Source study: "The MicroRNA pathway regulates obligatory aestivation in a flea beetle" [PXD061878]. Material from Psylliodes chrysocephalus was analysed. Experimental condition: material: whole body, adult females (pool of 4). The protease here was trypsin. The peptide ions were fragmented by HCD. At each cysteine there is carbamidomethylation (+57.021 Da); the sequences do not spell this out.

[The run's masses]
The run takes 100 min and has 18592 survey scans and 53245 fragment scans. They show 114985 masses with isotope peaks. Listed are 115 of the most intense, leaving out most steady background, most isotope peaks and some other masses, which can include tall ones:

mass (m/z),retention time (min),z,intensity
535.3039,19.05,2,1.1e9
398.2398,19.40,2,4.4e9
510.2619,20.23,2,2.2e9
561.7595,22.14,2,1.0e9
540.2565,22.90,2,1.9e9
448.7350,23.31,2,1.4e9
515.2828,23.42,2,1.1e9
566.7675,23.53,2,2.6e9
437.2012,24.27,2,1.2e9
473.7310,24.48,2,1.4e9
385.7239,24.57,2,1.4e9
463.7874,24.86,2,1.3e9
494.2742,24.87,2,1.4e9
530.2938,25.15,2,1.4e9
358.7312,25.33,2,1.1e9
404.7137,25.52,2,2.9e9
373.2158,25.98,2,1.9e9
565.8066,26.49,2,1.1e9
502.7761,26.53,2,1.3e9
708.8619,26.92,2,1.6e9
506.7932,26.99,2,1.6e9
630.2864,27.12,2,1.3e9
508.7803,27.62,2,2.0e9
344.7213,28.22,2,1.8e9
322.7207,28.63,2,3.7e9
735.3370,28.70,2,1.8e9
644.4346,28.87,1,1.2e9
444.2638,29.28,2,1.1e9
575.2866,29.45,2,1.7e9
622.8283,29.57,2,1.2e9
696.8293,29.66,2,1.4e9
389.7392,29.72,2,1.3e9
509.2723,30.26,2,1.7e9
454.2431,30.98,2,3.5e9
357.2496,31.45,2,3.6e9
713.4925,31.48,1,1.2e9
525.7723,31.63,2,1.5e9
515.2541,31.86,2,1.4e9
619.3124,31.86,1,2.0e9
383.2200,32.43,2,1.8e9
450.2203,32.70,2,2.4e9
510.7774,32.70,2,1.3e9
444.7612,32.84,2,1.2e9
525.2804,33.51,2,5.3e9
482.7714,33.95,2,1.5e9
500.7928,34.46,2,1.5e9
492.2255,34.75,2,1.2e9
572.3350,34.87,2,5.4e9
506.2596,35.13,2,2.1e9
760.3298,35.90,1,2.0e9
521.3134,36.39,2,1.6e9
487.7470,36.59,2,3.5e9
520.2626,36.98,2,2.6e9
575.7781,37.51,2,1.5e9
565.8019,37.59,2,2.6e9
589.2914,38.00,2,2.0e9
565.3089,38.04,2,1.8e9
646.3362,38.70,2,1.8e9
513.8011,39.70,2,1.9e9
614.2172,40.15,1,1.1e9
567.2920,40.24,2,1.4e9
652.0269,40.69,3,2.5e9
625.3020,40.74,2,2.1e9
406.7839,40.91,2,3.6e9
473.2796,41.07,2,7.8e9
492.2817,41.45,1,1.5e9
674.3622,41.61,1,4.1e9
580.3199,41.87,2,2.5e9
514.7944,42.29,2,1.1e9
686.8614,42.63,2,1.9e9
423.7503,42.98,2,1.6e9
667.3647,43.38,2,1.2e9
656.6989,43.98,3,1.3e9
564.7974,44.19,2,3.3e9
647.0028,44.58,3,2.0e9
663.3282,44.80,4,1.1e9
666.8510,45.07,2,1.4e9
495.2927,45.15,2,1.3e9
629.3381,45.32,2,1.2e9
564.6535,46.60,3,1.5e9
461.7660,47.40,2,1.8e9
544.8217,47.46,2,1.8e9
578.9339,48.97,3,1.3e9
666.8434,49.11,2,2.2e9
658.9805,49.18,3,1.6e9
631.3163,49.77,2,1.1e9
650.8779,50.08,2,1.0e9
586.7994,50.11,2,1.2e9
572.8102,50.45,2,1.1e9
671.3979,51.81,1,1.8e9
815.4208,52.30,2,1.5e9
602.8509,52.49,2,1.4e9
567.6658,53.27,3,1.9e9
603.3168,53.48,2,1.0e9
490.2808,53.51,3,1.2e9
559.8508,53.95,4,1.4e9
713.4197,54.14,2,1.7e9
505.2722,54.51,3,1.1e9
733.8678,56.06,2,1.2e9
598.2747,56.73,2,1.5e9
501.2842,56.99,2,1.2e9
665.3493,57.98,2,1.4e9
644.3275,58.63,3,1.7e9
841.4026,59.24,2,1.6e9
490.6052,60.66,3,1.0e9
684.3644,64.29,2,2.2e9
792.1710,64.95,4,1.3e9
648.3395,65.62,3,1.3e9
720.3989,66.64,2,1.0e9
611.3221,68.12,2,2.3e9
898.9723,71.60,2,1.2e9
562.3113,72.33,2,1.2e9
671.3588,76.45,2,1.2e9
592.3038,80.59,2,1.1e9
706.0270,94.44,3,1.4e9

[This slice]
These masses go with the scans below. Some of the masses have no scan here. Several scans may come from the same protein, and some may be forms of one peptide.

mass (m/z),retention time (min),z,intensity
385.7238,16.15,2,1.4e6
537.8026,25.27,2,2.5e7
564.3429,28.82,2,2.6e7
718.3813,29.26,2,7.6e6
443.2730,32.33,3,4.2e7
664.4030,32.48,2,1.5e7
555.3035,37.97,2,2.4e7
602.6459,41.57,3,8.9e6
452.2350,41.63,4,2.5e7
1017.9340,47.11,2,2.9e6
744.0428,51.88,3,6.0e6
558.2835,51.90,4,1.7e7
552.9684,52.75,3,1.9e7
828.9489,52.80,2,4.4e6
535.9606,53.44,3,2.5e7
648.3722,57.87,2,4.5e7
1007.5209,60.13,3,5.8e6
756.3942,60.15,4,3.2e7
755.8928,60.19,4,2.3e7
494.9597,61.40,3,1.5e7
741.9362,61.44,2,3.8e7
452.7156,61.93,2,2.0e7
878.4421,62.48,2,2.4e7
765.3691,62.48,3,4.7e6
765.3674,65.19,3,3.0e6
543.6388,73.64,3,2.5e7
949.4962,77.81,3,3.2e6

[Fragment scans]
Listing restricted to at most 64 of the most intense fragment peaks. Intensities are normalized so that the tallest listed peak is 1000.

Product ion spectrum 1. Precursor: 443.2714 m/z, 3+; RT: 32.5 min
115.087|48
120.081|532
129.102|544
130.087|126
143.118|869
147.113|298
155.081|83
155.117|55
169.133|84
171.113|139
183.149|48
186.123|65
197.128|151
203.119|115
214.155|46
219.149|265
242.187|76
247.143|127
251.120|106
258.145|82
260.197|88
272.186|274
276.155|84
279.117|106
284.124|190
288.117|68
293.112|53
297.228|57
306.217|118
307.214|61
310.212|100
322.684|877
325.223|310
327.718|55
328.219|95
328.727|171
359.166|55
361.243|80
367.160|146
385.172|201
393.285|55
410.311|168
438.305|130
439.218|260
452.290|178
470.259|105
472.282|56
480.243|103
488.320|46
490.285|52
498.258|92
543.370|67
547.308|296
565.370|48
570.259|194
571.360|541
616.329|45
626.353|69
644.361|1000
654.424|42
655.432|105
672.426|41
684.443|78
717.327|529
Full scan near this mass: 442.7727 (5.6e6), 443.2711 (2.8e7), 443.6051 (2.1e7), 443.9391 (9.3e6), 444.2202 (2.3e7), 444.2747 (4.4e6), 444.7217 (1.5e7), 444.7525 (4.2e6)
Sequence: FVKPVIPGETLK (confidence 99%)
Fragment ions:
644.361: y6
322.684: y6 2+
129.102: y1-H2O
571.360: b5
120.081: immonium F
325.223: int(VKP)
147.113: y1
547.308: y5
219.149: a2
385.172: int(PGET)
284.124: int(PGE)
438.305: int(KPVI)
247.143: b2
130.087: y1-NH3
310.212: int(PVI)
498.258: int(PGETL)
260.197: y2
361.243: y3
684.443: b6
242.187: y2-H2O
626.353: y6-H2O
288.117: int(GET)
490.285: y4

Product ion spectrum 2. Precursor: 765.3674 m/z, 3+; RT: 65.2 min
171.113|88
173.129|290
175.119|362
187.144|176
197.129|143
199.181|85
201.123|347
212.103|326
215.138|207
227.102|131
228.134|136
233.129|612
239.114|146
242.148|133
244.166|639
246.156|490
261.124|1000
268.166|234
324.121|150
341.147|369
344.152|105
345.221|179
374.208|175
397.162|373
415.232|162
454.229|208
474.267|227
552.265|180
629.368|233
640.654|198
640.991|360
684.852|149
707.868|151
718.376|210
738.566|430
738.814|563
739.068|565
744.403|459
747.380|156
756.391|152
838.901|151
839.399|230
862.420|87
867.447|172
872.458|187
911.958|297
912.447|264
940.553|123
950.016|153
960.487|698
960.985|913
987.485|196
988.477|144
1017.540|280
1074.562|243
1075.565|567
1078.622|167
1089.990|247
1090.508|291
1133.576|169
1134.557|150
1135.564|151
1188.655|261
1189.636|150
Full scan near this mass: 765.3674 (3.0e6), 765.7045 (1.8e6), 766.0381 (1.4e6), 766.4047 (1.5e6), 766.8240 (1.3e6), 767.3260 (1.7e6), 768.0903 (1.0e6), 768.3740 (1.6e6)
Sequence: GSGAAIVCDIDTFDQN(deam)GNLVAR (confidence 90%)
Fragment ions:
246.156: y2
744.403: y7
175.119: y1
629.368: y6
987.485: y9
872.458: y8
345.221: y3
1135.564: y10 isotope
1134.557: y10
344.152: b5

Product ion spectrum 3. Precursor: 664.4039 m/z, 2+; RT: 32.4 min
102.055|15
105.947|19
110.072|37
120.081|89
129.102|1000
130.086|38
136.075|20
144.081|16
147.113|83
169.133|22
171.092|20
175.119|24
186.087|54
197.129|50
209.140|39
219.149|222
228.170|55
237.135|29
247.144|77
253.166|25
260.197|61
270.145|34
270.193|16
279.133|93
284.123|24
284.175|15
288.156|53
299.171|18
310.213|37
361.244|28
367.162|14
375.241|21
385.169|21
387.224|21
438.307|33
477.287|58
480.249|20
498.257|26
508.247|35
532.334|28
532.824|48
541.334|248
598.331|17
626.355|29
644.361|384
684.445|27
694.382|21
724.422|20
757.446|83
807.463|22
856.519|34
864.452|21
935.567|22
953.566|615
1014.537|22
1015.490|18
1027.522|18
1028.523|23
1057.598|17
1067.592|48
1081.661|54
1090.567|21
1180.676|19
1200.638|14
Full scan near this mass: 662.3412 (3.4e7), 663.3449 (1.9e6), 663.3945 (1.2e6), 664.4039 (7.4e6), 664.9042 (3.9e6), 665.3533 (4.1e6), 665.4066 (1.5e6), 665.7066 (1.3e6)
The same neutral mass as scan 1, at another charge and at about the same time. The peaks in common include scan 1's b2, b6, y1, y2, y3 and y6.
Sequence: FVKPVIPGETLK (confidence 99%)
Fragment ions:
129.102: y1-H2O
953.566: y9
644.361: y6
541.334: y10 2+
219.149: a2
120.081: immonium F
147.113: y1
757.446: y7
247.144: b2
260.197: y2
477.287: y9 2+
228.170: int(VK)
1081.661: y10
197.129: int(PV)
532.824: y10-NH3 2+
130.086: y1-NH3
310.213: int(PVI)
856.519: y8
438.307: int(KPVI)
626.355: y6-H2O
532.334: y10-H2O 2+
361.244: y3
684.445: b6
498.257: int(PGETL)
284.123: int(PGE)
169.133: int(PV-CO)
385.169: int(PGET)
375.241: b3
102.055: immonium E

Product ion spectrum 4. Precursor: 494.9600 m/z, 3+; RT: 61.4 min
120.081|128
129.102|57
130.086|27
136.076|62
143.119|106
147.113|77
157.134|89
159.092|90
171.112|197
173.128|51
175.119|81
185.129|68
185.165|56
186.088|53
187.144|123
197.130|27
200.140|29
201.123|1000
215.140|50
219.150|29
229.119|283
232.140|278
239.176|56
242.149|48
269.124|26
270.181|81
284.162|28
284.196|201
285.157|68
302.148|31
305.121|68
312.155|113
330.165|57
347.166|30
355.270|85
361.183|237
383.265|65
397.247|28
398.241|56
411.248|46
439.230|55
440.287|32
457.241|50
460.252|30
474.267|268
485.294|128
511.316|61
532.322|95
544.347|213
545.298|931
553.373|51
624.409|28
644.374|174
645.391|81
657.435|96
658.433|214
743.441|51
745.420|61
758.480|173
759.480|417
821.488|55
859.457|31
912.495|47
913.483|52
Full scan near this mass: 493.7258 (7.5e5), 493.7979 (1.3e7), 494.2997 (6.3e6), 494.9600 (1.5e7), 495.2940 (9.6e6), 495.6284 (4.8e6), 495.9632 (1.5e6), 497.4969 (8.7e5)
Sequence: LGLVGLANTVAIEGR (confidence 99%)
Fragment ions:
545.298: y5
232.140: y2
474.267: y4
361.183: y3
284.196: b3
171.112: b2
644.374: y6
143.119: a2
355.270: a4
175.119: y1
270.181: int(GLV)
383.265: b4
745.420: y7
821.488: b9-H2O
913.483: y9-NH3
553.373: b6
457.241: y4-NH3
242.149: int(GLA)
912.495: y9-H2O
440.287: b5
859.457: y8
624.409: b7

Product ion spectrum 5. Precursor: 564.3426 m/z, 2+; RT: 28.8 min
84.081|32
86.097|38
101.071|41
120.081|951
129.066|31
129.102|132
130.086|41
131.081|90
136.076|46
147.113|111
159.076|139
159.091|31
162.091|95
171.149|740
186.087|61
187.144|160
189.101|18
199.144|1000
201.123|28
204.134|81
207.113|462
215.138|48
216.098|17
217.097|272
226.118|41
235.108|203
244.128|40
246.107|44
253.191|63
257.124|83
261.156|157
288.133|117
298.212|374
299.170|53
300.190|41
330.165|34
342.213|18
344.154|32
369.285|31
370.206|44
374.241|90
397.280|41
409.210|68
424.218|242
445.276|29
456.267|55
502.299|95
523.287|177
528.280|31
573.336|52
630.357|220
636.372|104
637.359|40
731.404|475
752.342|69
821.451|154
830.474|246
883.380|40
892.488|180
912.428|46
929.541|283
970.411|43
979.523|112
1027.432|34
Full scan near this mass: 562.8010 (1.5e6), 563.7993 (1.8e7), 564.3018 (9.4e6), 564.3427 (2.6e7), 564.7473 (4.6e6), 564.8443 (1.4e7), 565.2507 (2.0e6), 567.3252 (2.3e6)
Sequence: VVVVTGAGAGLGK (confidence 95%)
Fragment ions:
199.144: b2
171.149: a2
731.404: y9
298.212: b3
929.541: y11
830.474: y10
630.357: y8
159.076: int(TG)
129.102: y1-H2O
147.113: y1
502.299: y6
131.081: int(TG-CO)
374.241: y4
257.124: int(GAGA)
204.134: y2
186.087: int(GAG)
456.267: y11-H2O 2+
299.170: int(GAGL)
573.336: y7
130.086: y1-NH3
397.280: b4
101.071: int(GA-CO)
300.190: y3-NH3
86.097: immonium L/I
84.081: immonium K-NH3
129.066: int(GA)
369.285: a4
445.276: y5
201.123: int(VT)
Likely also present: FSAGQIVYNK, charge 2, m/z 563.80; its peaks: b2 235.108, y2 261.156, y3 424.218, y4 523.287, y5 636.372, y7 821.451, y8 892.488, y9 979.523

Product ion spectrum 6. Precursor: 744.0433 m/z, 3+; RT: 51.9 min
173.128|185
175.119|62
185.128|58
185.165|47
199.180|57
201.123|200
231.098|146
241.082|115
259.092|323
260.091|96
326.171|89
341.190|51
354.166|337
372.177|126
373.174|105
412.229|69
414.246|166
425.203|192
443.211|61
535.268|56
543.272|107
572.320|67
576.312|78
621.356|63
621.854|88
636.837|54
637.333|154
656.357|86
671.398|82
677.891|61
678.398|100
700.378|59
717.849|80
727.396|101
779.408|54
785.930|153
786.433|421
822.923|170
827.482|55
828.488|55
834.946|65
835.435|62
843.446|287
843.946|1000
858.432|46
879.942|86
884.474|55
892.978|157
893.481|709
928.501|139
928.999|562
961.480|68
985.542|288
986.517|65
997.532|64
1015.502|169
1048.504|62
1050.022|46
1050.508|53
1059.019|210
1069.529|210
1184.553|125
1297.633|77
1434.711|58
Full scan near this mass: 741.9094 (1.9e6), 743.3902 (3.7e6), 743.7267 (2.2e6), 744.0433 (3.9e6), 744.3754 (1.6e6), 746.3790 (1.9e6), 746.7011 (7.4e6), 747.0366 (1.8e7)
Sequence: LSGDVNPLHIDPNMALMAGHK (confidence 99%)
Fragment ions:
1069.529: y10
1059.019: y20 2+
201.123: b2
173.128: a2
822.923: y15 2+
1015.502: y19 2+
1184.553: y11
543.272: y5
373.174: b4
727.396: y7
326.171: int(IDP)
879.942: y16 2+
656.357: y6
717.849: y13 2+
576.312: int(PLHID)
1297.633: y12
412.229: y4
1434.711: y13
535.268: y10 2+
1050.508: y20-NH3 2+
341.190: y3
858.432: y8
1050.022: y20-H2O 2+

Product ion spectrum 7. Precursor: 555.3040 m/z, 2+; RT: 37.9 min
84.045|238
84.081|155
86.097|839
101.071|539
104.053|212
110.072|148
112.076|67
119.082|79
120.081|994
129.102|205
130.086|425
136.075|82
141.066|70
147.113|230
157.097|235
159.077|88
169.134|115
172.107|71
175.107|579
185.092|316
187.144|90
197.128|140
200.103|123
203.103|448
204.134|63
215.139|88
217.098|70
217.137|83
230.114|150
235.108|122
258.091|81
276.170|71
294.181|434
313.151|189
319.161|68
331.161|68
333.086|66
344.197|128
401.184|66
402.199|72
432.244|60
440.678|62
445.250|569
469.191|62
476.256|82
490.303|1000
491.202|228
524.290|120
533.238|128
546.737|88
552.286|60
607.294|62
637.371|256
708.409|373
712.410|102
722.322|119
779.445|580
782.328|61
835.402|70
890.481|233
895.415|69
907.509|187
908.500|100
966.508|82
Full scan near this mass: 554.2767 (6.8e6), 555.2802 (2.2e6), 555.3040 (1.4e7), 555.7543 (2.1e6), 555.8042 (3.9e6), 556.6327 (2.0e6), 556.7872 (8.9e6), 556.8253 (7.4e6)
Sequence: TTQAAFPVFK (confidence 99%)
Fragment ions:
490.303: y4
120.081: immonium F
779.445: y7
175.107: a2
101.071: immonium Q
203.103: b2
294.181: y2
130.086: y1-NH3
708.409: y6
185.092: b2-H2O
637.371: y5
84.045: immonium Q-NH3
890.481: y8-NH3
147.113: y1
129.102: y1-H2O
313.151: b3-H2O
907.509: y8
84.081: immonium K-NH3
230.114: int(TQ)
197.128: int(PV)
344.197: int(FPV)
200.103: int(QA)
169.134: int(PV-CO)
402.199: b4
172.107: int(QA-CO)
276.170: y2-H2O
331.161: b3

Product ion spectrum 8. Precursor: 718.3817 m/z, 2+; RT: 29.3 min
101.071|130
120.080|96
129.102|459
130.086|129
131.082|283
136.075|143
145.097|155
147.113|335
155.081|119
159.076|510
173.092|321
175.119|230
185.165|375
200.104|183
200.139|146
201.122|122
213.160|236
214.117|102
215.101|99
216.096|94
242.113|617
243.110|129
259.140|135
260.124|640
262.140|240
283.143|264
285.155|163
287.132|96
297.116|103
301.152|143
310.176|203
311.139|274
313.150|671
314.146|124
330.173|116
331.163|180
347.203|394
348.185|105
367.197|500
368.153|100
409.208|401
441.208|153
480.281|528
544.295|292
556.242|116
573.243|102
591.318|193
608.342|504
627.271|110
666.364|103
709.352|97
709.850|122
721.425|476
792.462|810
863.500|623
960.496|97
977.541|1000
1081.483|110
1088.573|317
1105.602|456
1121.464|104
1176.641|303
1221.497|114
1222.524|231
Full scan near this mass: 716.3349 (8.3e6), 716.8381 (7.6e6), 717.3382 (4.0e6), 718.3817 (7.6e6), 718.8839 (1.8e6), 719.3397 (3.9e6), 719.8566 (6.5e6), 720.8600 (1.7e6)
Sequence: SATAQNAAIQLGYK (confidence 99%)
Fragment ions:
977.541: y9
792.462: y7
313.150: b4-H2O
260.124: b3
863.500: y8
242.113: b3-H2O
480.281: y4
159.076: b2
608.342: y5
367.197: y3
721.425: y6
129.102: y1-H2O
1105.602: y10
147.113: y1
173.092: int(AT)
1088.573: y10-NH3
1176.641: y11
131.082: a2
283.143: int(TAQ-H2O)
310.176: y2
591.318: y5-NH3
200.104: int(AQ)
331.163: b4
145.097: int(AT-CO)
441.208: b5-H2O
136.075: immonium Y
301.152: int(TAQ)
101.071: immonium Q
243.110: int(QN)
130.086: y1-NH3
314.146: int(AQN)
155.081: int(AT-H2O)
627.271: b7-NH3

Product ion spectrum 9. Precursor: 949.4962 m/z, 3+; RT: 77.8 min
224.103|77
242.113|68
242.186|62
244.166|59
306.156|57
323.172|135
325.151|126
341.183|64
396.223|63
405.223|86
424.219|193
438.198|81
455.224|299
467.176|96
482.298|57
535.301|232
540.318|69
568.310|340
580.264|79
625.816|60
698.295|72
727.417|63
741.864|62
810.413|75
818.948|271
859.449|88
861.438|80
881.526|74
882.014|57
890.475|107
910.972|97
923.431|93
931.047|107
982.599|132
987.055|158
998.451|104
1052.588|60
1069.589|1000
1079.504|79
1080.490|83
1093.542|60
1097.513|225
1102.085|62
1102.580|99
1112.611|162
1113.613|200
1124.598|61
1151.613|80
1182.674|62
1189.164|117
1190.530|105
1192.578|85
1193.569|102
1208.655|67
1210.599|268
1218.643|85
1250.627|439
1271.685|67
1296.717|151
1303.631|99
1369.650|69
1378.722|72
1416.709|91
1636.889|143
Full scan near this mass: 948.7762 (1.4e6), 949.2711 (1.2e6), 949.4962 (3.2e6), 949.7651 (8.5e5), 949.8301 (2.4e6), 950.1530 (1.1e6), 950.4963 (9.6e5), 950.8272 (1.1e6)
Sequence: EPEELQNTGVIPGSVNIPLDQVEGALK (confidence 90%)
Fragment ions:
1069.589: y10
568.310: int(PGSVNI)
455.224: int(PGSVN)
818.948: y16 2+
1210.599: b11
535.301: y10 2+
1097.513: b10
1296.717: y12
1636.889: y16
998.451: b9
1193.569: b11-NH3
467.176: b4-H2O
859.449: y8
1192.578: b11-H2O
1080.490: b10-NH3
1079.504: b10-H2O
580.264: b5-H2O
224.103: int(PGS-H2O)
242.113: int(PGS)
341.183: int(PGSV)
242.186: y2-H2O
1182.674: y11

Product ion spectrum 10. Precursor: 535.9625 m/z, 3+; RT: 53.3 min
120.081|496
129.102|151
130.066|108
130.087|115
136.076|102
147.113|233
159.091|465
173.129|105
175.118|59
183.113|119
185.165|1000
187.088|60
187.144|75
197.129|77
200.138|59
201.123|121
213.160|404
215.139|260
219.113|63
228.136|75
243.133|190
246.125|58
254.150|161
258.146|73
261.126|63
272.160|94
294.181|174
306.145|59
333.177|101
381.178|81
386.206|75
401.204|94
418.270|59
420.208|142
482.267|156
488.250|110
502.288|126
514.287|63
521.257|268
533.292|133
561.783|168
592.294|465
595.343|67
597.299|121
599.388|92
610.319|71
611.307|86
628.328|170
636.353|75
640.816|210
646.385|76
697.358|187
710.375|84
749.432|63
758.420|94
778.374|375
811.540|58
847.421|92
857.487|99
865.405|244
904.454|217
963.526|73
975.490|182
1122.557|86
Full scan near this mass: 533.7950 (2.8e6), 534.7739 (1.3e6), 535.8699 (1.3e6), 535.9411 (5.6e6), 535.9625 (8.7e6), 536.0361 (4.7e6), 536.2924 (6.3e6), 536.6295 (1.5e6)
Sequence: LVLSAFAGHDTSLFK (confidence 90%)
Fragment ions:
185.165: a2
120.081: immonium F
213.160: b2
147.113: y1
904.454: y8
640.816: y12 2+
697.358: y13 2+
975.490: y9
294.181: y2
561.783: y10 2+
254.150: int(LSA-H2O)
129.102: y1-H2O
597.299: y11 2+
130.087: y1-NH3
488.250: y9 2+
272.160: int(LSA)
847.421: y7
1122.557: y10
710.375: y6
595.343: y5
306.145: int(SAF)

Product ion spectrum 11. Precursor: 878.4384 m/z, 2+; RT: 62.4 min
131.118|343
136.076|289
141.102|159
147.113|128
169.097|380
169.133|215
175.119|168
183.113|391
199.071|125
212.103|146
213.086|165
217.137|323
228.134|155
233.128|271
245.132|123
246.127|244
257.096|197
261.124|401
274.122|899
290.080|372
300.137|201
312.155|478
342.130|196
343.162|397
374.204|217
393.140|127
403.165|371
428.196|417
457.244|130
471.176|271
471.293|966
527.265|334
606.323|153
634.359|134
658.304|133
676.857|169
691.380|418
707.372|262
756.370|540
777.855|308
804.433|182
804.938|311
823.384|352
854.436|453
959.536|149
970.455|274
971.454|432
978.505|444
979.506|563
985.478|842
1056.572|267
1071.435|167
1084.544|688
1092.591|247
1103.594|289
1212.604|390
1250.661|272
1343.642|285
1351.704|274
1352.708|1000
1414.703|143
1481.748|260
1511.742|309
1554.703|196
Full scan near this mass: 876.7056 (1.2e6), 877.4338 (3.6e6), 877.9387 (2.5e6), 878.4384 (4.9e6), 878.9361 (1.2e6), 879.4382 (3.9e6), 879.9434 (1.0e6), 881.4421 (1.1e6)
Sequence: IMPAMQVMFTSSAVSR (confidence 90%)
Fragment ions:
985.478: y9
1084.544: y10
756.370: y14 2+
854.436: y8
428.196: int(PAMQ)
1212.604: y11
527.265: int(PAMQV)
217.137: a2
1511.742: y14
1343.642: y12
707.372: y7
300.137: int(MPA)
175.119: y1
606.323: y6
658.304: int(PAMQVM)
245.132: b2

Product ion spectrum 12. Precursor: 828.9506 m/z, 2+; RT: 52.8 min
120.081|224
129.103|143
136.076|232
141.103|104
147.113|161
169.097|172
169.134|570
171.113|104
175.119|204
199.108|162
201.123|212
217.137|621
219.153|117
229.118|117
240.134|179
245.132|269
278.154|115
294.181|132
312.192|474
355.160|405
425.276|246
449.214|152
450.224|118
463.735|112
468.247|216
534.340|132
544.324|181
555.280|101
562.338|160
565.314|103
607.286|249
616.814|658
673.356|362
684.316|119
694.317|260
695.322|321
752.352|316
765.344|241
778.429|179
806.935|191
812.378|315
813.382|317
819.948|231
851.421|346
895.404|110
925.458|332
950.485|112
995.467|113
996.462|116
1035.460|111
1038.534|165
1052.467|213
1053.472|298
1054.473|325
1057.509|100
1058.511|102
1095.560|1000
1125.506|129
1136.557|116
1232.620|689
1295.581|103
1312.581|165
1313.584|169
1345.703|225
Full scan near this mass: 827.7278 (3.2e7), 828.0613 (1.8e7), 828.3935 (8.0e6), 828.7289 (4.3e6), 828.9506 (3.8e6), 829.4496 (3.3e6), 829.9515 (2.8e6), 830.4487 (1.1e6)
Sequence: TPILHGLCSLGFSVR (confidence 99%)
Fragment ions:
1095.560: y10
1232.620: y11
616.814: y11 2+
312.192: b3
673.356: y12 2+
925.458: y8
425.276: b4
819.948: p-H2O 2+
1345.703: y12
120.081: immonium F
175.119: y1
544.324: b5-H2O
778.429: y14 2+
1038.534: y9
199.108: b2
562.338: b5
534.340: a5
294.181: b3-H2O
171.113: a2
565.314: y5
Likely also present: IMPAADLSEQISTAGTEASGTGNMK, charge 3, m/z 827.39; its peaks: y1 147.113, b2 245.132, y2 278.154, y4 449.214, y6 607.286, y7 694.317, y11 1052.467

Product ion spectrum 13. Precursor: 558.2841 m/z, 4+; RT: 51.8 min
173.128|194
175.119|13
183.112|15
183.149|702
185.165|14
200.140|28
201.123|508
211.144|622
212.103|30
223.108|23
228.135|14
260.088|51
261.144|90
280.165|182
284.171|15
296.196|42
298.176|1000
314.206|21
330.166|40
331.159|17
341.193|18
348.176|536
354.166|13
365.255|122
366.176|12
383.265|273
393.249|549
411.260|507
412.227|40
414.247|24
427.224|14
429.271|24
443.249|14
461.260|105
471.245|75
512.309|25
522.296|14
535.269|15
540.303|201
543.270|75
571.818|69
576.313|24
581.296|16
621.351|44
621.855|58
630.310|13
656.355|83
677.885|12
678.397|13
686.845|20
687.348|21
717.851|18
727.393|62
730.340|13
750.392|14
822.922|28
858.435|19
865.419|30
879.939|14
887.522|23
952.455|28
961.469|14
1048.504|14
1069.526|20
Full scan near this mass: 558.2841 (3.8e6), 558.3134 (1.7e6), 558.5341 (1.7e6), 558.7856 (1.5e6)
Same neutral mass as scan 6, at another charge and at about the same time. The peaks in common include scan 6's y6, y7, y8, y10, y10 2+, y13 2+, y15 2+ and y16 2+.
Sequence: LSGDVNPLHIDPNMALMAGHK (confidence 99%)
Fragment ions:
201.123: b2
173.128: a2
656.355: y6
543.270: y5
727.393: y7
412.227: y4
822.922: y15 2+
687.348: b13 2+ isotope
1069.526: y10
686.845: b13 2+
858.435: y8
341.193: y3
717.851: y13 2+
581.296: b11 2+
183.112: b2-H2O
535.269: y10 2+
284.171: y2
879.939: y16 2+

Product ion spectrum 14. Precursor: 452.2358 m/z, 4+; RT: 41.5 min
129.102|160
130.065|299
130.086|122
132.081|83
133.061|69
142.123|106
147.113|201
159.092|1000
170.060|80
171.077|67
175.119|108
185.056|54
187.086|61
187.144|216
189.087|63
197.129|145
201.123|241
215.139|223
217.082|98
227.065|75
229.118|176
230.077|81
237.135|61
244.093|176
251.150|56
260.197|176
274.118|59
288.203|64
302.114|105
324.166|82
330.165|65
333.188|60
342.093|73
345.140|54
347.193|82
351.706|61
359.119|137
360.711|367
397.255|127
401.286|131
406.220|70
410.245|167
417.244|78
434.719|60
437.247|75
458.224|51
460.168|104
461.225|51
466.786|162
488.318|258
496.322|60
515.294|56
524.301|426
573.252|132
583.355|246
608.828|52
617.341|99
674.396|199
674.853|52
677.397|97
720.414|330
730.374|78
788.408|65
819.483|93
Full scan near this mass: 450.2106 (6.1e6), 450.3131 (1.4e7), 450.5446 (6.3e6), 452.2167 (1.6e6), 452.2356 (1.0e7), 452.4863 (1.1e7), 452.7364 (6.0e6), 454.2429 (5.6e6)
Sequence: ITDQDWDLVHSVHLK (confidence 99%)
Fragment ions:
159.092: immonium W
524.301: y9 2+
360.711: y6 2+
720.414: y6
583.355: y5
201.123: int(DL-CO)
215.139: b2
187.144: a2
147.113: y1
244.093: int(DQ)
229.118: int(DL)
260.197: y2
410.245: y7 2+
466.786: y8 2+
129.102: y1-H2O
197.129: b2-H2O
359.119: int(DQD)
573.252: b5
397.255: y3
130.086: y1-NH3
302.114: int(DW)
460.168: int(TDQD)
617.341: y10 2+
217.082: int(TD)
819.483: y7
324.166: int(VHS)
730.374: y12-NH3 2+
437.247: int(LVHS)
330.165: b3
189.087: int(TD-CO)
237.135: int(VH)
351.706: y6-H2O 2+
496.322: y4
274.118: int(DW-CO)
251.150: int(HL)
515.294: y9-H2O 2+
345.140: int(TDQ)
674.853: y11 2+
608.828: y10-NH3 2+
458.224: b4
461.225: int(HSVH)

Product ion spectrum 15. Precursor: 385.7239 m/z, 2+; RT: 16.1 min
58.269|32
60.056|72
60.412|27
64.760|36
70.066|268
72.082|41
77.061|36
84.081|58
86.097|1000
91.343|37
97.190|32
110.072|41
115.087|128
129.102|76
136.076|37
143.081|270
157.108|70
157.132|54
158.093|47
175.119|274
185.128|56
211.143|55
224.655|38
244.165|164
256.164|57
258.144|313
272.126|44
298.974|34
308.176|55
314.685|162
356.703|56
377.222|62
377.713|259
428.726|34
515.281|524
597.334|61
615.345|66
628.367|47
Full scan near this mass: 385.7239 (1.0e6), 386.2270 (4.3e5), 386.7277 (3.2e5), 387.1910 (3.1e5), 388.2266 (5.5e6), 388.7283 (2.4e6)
Sequence: AALPSSPK (confidence 70%)
Fragment ions:
86.097: immonium L/I
515.281: y5
258.144: y5 2+
143.081: b2
70.066: immonium P
244.165: y2
314.685: y6 2+
115.087: a2
129.102: y1-H2O
84.081: immonium K-NH3
256.164: b3
185.128: int(AL)
211.143: int(LP)
157.132: int(AL-CO)
628.367: y6
272.126: int(PSS)

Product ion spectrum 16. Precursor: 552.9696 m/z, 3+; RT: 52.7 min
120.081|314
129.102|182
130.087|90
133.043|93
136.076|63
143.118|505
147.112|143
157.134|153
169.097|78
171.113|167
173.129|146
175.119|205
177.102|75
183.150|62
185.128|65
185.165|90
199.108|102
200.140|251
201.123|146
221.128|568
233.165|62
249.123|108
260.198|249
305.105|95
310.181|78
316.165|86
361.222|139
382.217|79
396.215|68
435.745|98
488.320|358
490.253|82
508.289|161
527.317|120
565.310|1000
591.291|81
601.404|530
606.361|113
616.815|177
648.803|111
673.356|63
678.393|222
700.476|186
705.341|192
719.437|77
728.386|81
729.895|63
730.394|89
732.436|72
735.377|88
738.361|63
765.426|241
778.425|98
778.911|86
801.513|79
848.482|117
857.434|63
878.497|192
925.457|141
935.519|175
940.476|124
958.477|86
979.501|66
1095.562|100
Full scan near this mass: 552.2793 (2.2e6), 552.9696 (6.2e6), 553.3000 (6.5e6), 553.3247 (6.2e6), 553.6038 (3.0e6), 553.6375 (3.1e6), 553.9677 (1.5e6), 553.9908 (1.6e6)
The same neutral mass as scan 12, in a different charge state and at about the same time. The peaks in common include scan 12's b2, y1, y5, y8, y10, y11 2+, y12 2+ and y14 2+.
Sequence: TPILHGLCSLGFSVR (confidence 99%)
Fragment ions:
565.310: y5
120.081: immonium F
765.426: y7
678.393: y6
175.119: y1
616.815: y11 2+
171.113: a2
508.289: y4
925.457: y8
361.222: y3
199.108: b2
1095.562: y10
778.425: y14 2+
133.043: immonium C(cam)
730.394: y13 2+ isotope
490.253: b9 2+
310.181: b6 2+
732.436: b7
979.501: b9
673.356: y12 2+
729.895: y13 2+
Likely also present: KGELVSNETVLSILR, charge 3, m/z 553.32; its peaks: y4 488.320, b5 527.317, y5 601.404, y6 700.476, b8 857.434

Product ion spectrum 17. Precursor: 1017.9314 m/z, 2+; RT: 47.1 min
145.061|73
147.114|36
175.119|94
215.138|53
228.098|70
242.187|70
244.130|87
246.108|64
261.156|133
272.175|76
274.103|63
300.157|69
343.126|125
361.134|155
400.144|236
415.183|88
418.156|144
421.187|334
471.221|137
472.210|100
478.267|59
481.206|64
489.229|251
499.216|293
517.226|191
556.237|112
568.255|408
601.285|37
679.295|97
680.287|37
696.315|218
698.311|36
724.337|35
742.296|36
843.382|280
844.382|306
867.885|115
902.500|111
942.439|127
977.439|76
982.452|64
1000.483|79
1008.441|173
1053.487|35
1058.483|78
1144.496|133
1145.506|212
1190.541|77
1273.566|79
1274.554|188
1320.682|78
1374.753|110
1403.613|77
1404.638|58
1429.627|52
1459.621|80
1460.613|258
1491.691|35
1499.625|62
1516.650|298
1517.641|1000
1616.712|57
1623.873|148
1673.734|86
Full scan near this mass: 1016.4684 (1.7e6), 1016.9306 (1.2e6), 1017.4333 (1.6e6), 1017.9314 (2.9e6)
Sequence: SGTDGVGGEESDVFQFCNK selected as M+2 (confidence 99%)
Fragment ions:
1517.641: y13 isotope
568.255: y4
421.187: y3
844.382: y6 isotope
1516.650: y13
499.216: b6-H2O
843.382: y6
1460.613: y12 isotope
489.229: a6
400.144: b5-H2O
696.315: y5
1145.506: y9 isotope
517.226: b6
361.134: b4
418.156: b5
261.156: y2
1144.496: y9
942.439: y7
343.126: b4-H2O
556.237: b7-H2O
679.295: y5-NH3
244.130: y2-NH3
1459.621: y12
1273.566: y10
145.061: b2
228.098: b3-H2O
246.108: b3
274.103: int(GTD)
1499.625: y13-NH3
147.114: y1
742.296: b9-H2O

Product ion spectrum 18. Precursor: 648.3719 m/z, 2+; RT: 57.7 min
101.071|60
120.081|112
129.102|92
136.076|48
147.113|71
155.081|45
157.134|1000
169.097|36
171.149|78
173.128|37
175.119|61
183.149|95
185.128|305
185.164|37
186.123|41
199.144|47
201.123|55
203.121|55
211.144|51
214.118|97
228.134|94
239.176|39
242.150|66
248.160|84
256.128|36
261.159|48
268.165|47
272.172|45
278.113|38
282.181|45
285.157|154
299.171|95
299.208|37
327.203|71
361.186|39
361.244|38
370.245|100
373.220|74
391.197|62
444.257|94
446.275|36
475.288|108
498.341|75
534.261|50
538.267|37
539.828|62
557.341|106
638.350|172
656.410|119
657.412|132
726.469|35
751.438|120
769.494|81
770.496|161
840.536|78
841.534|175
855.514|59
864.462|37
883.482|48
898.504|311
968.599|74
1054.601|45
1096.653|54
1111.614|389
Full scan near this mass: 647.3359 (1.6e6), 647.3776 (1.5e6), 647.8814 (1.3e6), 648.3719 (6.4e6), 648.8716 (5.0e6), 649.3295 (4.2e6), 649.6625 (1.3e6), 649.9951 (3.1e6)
Sequence: AIGGVFLYNITK (confidence 99%)
Fragment ions:
157.134: a2
1111.614: y10
898.504: y7
185.128: b2
638.350: y5
751.438: y6
120.081: immonium F
475.288: y4
214.118: int(GGV)
299.171: b4
228.134: int(NI)
129.102: y1-H2O
248.160: y2
327.203: int(IGGV)
147.113: y1
242.150: b3
391.197: int(LYN)
136.076: immonium Y
261.159: int(FL)
1054.601: y9
361.186: int(GGVF)
361.244: y3
278.113: int(YN)
538.267: int(FLYN)

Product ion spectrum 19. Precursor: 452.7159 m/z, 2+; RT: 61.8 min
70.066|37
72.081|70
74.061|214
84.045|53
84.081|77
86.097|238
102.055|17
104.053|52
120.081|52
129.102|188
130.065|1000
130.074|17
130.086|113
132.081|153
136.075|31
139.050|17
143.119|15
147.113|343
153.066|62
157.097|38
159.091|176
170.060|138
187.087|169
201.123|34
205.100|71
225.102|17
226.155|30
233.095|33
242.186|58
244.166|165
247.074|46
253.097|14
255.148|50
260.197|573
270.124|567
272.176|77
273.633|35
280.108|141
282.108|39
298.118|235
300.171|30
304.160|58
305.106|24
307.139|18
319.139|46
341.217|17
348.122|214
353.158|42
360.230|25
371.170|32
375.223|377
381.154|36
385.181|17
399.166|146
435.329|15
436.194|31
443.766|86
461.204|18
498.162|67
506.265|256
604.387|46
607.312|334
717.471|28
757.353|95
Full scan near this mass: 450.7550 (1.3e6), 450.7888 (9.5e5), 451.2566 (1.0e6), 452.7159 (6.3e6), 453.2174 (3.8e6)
Sequence: (pyro)-QWTMDLK (confidence 99%)
Fragment ions:
260.197: y2
270.124: a2
375.223: y3
147.113: y1
607.312: y5
506.265: y4
86.097: immonium L/I
298.118: b2
348.122: int(TMD)
74.061: immonium T
129.102: y1-H2O
159.091: immonium W
399.166: b3
280.108: b2-H2O
130.086: y1-NH3
84.081: immonium K-NH3
205.100: int(TM-CO)
242.186: y2-H2O
304.160: y5 2+
84.045: a1
104.053: immonium M
247.074: int(MD)
381.154: b3-H2O
233.095: int(TM)
371.170: a3
461.204: int(TMDL)

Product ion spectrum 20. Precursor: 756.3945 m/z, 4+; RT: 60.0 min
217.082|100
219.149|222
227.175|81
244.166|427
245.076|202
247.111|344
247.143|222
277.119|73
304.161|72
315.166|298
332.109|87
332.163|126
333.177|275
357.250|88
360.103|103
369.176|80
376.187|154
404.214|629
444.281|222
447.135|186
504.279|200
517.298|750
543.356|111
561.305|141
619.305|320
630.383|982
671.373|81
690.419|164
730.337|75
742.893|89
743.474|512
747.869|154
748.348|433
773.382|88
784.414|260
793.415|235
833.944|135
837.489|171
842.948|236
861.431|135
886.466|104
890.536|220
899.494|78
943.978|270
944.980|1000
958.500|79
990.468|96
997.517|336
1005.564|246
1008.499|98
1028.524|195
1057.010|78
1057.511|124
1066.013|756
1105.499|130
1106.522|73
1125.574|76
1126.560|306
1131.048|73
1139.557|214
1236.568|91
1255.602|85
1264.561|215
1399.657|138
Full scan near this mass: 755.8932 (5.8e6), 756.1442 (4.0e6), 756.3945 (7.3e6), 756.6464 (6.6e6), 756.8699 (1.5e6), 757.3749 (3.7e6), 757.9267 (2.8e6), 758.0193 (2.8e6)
Sequence: VFEGKPDGKPNTTLTVSDEDFLLLAEGK selected as M+2 (confidence 99%)
Fragment ions:
630.383: y6
1066.013: b20 2+
517.298: y5
404.214: y4
315.166: y3-H2O
333.177: y3
943.978: b18 2+
784.414: b15-H2O 2+
1005.564: y9
842.948: b16 2+
793.415: b15 2+
219.149: a2
247.143: b2
890.536: y8
1139.557: b21 2+
245.076: int(DE)
447.135: int(SDED)
376.187: b3
561.305: b5
833.944: b16-H2O 2+
1057.511: b20-H2O 2+ isotope
886.466: b17 2+
360.103: int(DED)
217.082: int(DE-CO)
1008.499: b19 2+
742.893: b14 2+
773.382: b7
332.109: int(SDE)
227.175: int(LL)
958.500: b9
1057.010: b20-H2O 2+
277.119: int(FE)

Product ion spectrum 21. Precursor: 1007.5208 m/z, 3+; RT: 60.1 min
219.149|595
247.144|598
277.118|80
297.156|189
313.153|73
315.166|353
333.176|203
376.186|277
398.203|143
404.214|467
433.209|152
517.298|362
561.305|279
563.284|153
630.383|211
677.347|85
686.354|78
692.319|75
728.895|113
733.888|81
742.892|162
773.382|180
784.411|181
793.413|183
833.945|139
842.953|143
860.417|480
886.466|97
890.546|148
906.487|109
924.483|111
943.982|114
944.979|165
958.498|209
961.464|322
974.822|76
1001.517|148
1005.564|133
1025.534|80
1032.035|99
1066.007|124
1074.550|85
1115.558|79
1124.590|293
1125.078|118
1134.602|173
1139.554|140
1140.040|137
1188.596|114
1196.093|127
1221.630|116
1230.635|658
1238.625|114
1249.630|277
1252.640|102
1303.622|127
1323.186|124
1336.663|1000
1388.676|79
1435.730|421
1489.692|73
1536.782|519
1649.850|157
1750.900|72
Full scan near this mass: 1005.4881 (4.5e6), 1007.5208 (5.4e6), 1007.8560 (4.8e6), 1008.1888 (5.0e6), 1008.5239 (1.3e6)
Sequence: VFEGKPDGKPNTTLTVSDEDFLLLAEGK (confidence 99%)
Fragment ions:
1336.663: y12
1230.635: y23 2+
247.144: b2
219.149: a2
1536.782: y14
404.214: y4
1435.730: y13
517.298: y5
315.166: y3-H2O
1124.590: y21 2+
561.305: b5
376.186: b3
1249.630: y11
630.383: y6
958.498: b9
333.176: y3
793.413: b15 2+
784.411: b15-H2O 2+
773.382: b7
1134.602: y10
742.892: b14 2+
1649.850: y15
433.209: b4
1001.517: p-H2O 3+
890.546: y8
398.203: int(GKPD)
842.953: b16 2+
1139.554: b21 2+
833.945: b16-H2O 2+
1005.564: y9
1196.093: b22 2+
1323.186: y25 2+
1066.007: b20 2+
1221.630: y23-H2O 2+
943.982: b18 2+
1252.640: b23 2+
1032.035: y19 2+
886.466: b17 2+
677.347: b13-H2O 2+
733.888: b14-H2O 2+
277.118: int(FE)
686.354: b13 2+
313.153: int(PNT)
1750.900: y16
Likely also present: FGCCWDNITPAEGPFDK, charge 2, m/z 1007.43; its peaks: y5 563.284, y8 860.417, y9 961.464, y10 1074.550, y11 1188.596, y12 1303.622, y13 1489.692

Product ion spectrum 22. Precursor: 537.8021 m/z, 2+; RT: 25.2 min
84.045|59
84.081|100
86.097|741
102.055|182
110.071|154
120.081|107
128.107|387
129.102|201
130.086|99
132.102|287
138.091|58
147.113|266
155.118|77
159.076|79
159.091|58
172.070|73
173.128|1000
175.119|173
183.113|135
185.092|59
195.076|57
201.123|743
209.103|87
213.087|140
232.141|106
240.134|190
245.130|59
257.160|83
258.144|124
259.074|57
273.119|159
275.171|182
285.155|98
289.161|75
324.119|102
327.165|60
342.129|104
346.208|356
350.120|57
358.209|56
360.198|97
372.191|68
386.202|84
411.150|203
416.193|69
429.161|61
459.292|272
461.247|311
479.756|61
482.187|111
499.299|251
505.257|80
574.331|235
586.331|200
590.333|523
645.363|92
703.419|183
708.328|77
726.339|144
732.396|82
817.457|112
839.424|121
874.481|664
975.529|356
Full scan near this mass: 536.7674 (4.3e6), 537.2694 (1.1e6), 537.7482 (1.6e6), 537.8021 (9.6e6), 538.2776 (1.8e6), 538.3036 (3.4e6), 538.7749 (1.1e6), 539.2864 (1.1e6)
Sequence: VTGNIMLAQK (confidence 99%)
Fragment ions:
173.128: a2
201.123: b2
86.097: immonium L/I
874.481: y8
590.333: y5
975.529: y9
346.208: y3
459.292: y4
147.113: y1
129.102: y1-H2O
240.134: b3-H2O
703.419: y6
275.171: y2
273.119: int(TGN)
183.113: b2-H2O
258.144: b3
817.457: y7
84.081: immonium K-NH3
130.086: y1-NH3
285.155: int(GNI)
386.202: int(TGNI)
257.160: y2-H2O
159.076: int(TG)
172.070: int(GN)
416.193: int(GNIM)
372.191: b4
479.756: y9-NH3 2+
84.045: immonium Q-NH3
245.130: int(IM)

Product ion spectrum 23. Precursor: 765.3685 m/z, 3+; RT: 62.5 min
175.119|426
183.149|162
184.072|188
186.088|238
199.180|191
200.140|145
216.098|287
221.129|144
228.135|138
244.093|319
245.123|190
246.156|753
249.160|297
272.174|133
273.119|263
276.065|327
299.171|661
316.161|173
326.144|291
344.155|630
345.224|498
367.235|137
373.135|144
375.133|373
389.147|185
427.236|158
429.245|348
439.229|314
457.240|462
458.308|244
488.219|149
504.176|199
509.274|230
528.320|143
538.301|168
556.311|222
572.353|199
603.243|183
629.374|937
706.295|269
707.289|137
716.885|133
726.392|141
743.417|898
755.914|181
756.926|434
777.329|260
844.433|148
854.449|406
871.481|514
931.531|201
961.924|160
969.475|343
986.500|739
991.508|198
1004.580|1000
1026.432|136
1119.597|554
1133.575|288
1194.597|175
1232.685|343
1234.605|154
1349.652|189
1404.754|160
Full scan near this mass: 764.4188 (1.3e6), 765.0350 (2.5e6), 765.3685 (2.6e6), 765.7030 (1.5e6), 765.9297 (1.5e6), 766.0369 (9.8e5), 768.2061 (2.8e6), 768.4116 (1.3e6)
Sequence: GSGAAIVCDIDTFDQNGNLVAR selected as M+1 (confidence 99%)
Fragment ions:
629.374: y6
743.417: y7
246.156: y2
986.500: y9
344.155: b5
871.481: y8
345.224: y3
457.240: b6
175.119: y1
854.449: y8-NH3
375.133: int(VCD)
429.245: a6
969.475: y9-NH3
276.065: int(CD)
244.093: int(DQ)
439.229: b6-H2O
326.144: b5-H2O
1133.575: y10
216.098: int(SGA)
273.119: b4
458.308: y4
556.311: b7
504.176: int(CDID)
572.353: y5
245.123: a4
1349.652: y12
184.072: b3-H2O
389.147: int(CDI)
316.161: a5
538.301: b7-H2O
1234.605: y11
488.219: int(IVCD)
200.140: int(NL-CO)
726.392: y7-NH3
228.135: int(NL)

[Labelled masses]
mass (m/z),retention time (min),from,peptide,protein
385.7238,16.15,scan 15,AALPSSPK (uncertain),"Peroxisomal multifunctional enzyme type 2 (A0A9P0GF57), if the peptide is right"
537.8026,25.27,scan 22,VTGNIMLAQK,Peroxisomal multifunctional enzyme type 2 (A0A9P0GF57)
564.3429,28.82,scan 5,VVVVTGAGAGLGK,Peroxisomal multifunctional enzyme type 2 (A0A9P0GF57)
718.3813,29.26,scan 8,SATAQNAAIQLGYK,Rhodanese domain-containing protein (A0A9P0D5L8)
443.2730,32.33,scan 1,FVKPVIPGETLK,Peroxisomal multifunctional enzyme type 2 (A0A9P0GF57)
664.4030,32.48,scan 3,FVKPVIPGETLK,Peroxisomal multifunctional enzyme type 2 (A0A9P0GF57)
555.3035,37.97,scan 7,TTQAAFPVFK,Peroxisomal multifunctional enzyme type 2 (A0A9P0GF57)
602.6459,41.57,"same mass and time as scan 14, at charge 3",ITDQDWDLVHSVHLK,Peroxisomal multifunctional enzyme type 2 (A0A9P0GF57)
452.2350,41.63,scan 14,ITDQDWDLVHSVHLK,Peroxisomal multifunctional enzyme type 2 (A0A9P0GF57)
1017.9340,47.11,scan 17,SGTDGVGGEESDVFQFCNK selected as M+2,Peroxisomal multifunctional enzyme type 2 (A0A9P0GF57)
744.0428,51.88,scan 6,LSGDVNPLHIDPNMALMAGHK,Peroxisomal multifunctional enzyme type 2 (A0A9P0GF57)
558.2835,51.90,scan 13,LSGDVNPLHIDPNMALMAGHK,Peroxisomal multifunctional enzyme type 2 (A0A9P0GF57)
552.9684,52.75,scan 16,TPILHGLCSLGFSVR,Peroxisomal multifunctional enzyme type 2 (A0A9P0GF57)
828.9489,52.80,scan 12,TPILHGLCSLGFSVR,Peroxisomal multifunctional enzyme type 2 (A0A9P0GF57)
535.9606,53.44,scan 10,LVLSAFAGHDTSLFK,Peroxisomal multifunctional enzyme type 2 (A0A9P0GF57)
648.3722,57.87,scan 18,AIGGVFLYNITK,Peroxisomal multifunctional enzyme type 2 (A0A9P0GF57)
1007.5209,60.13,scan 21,VFEGKPDGKPNTTLTVSDEDFLLLAEGK,Peroxisomal multifunctional enzyme type 2 (A0A9P0GF57)
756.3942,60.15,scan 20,VFEGKPDGKPNTTLTVSDEDFLLLAEGK selected as M+2,Peroxisomal multifunctional enzyme type 2 (A0A9P0GF57)
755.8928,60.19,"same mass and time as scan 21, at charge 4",VFEGKPDGKPNTTLTVSDEDFLLLAEGK,Peroxisomal multifunctional enzyme type 2 (A0A9P0GF57)
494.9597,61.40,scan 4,LGLVGLANTVAIEGR,Peroxisomal multifunctional enzyme type 2 (A0A9P0GF57)
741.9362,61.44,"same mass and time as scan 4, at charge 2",LGLVGLANTVAIEGR,Peroxisomal multifunctional enzyme type 2 (A0A9P0GF57)
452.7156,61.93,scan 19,(pyro)-QWTMDLK,Peroxisomal multifunctional enzyme type 2 (A0A9P0GF57)
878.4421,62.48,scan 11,IMPAMQVMFTSSAVSR,Peroxisomal multifunctional enzyme type 2 (A0A9P0GF57)
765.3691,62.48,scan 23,GSGAAIVCDIDTFDQNGNLVAR selected as M+1,Peroxisomal multifunctional enzyme type 2 (A0A9P0GF57)
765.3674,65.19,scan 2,GSGAAIVCDIDTFDQN(deam)GNLVAR,Peroxisomal multifunctional enzyme type 2 (A0A9P0GF57)
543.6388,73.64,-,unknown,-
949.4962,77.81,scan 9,EPEELQNTGVIPGSVNIPLDQVEGALK,Rhodanese domain-containing protein (A0A9P0D5L8)

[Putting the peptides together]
- Scans 1, 2, 3, 4, 5, 6, 7, 10, 11, 12, 13, 14, 16, 17, 18, 19, 20, 21, 22 and 23: 15 peptides of Peroxisomal multifunctional enzyme type 2 (PSYICH_LOCUS8535, A0A9P0GF57). These scans cover residues 10-22, 110-124, 129-138, 168-182, 304-322, 359-374, 419-440, 491-541, 547-558, 629-640, 647-653, 657-684 and 698-707 of its 719 residues. Scan 15 may belong here too.
- Scans 8 and 9: 2 peptides of Rhodanese domain-containing protein (PSYICH_LOCUS12468, A0A9P0D5L8). These scans cover residues 79-105 and 137-150 of its 170 residues.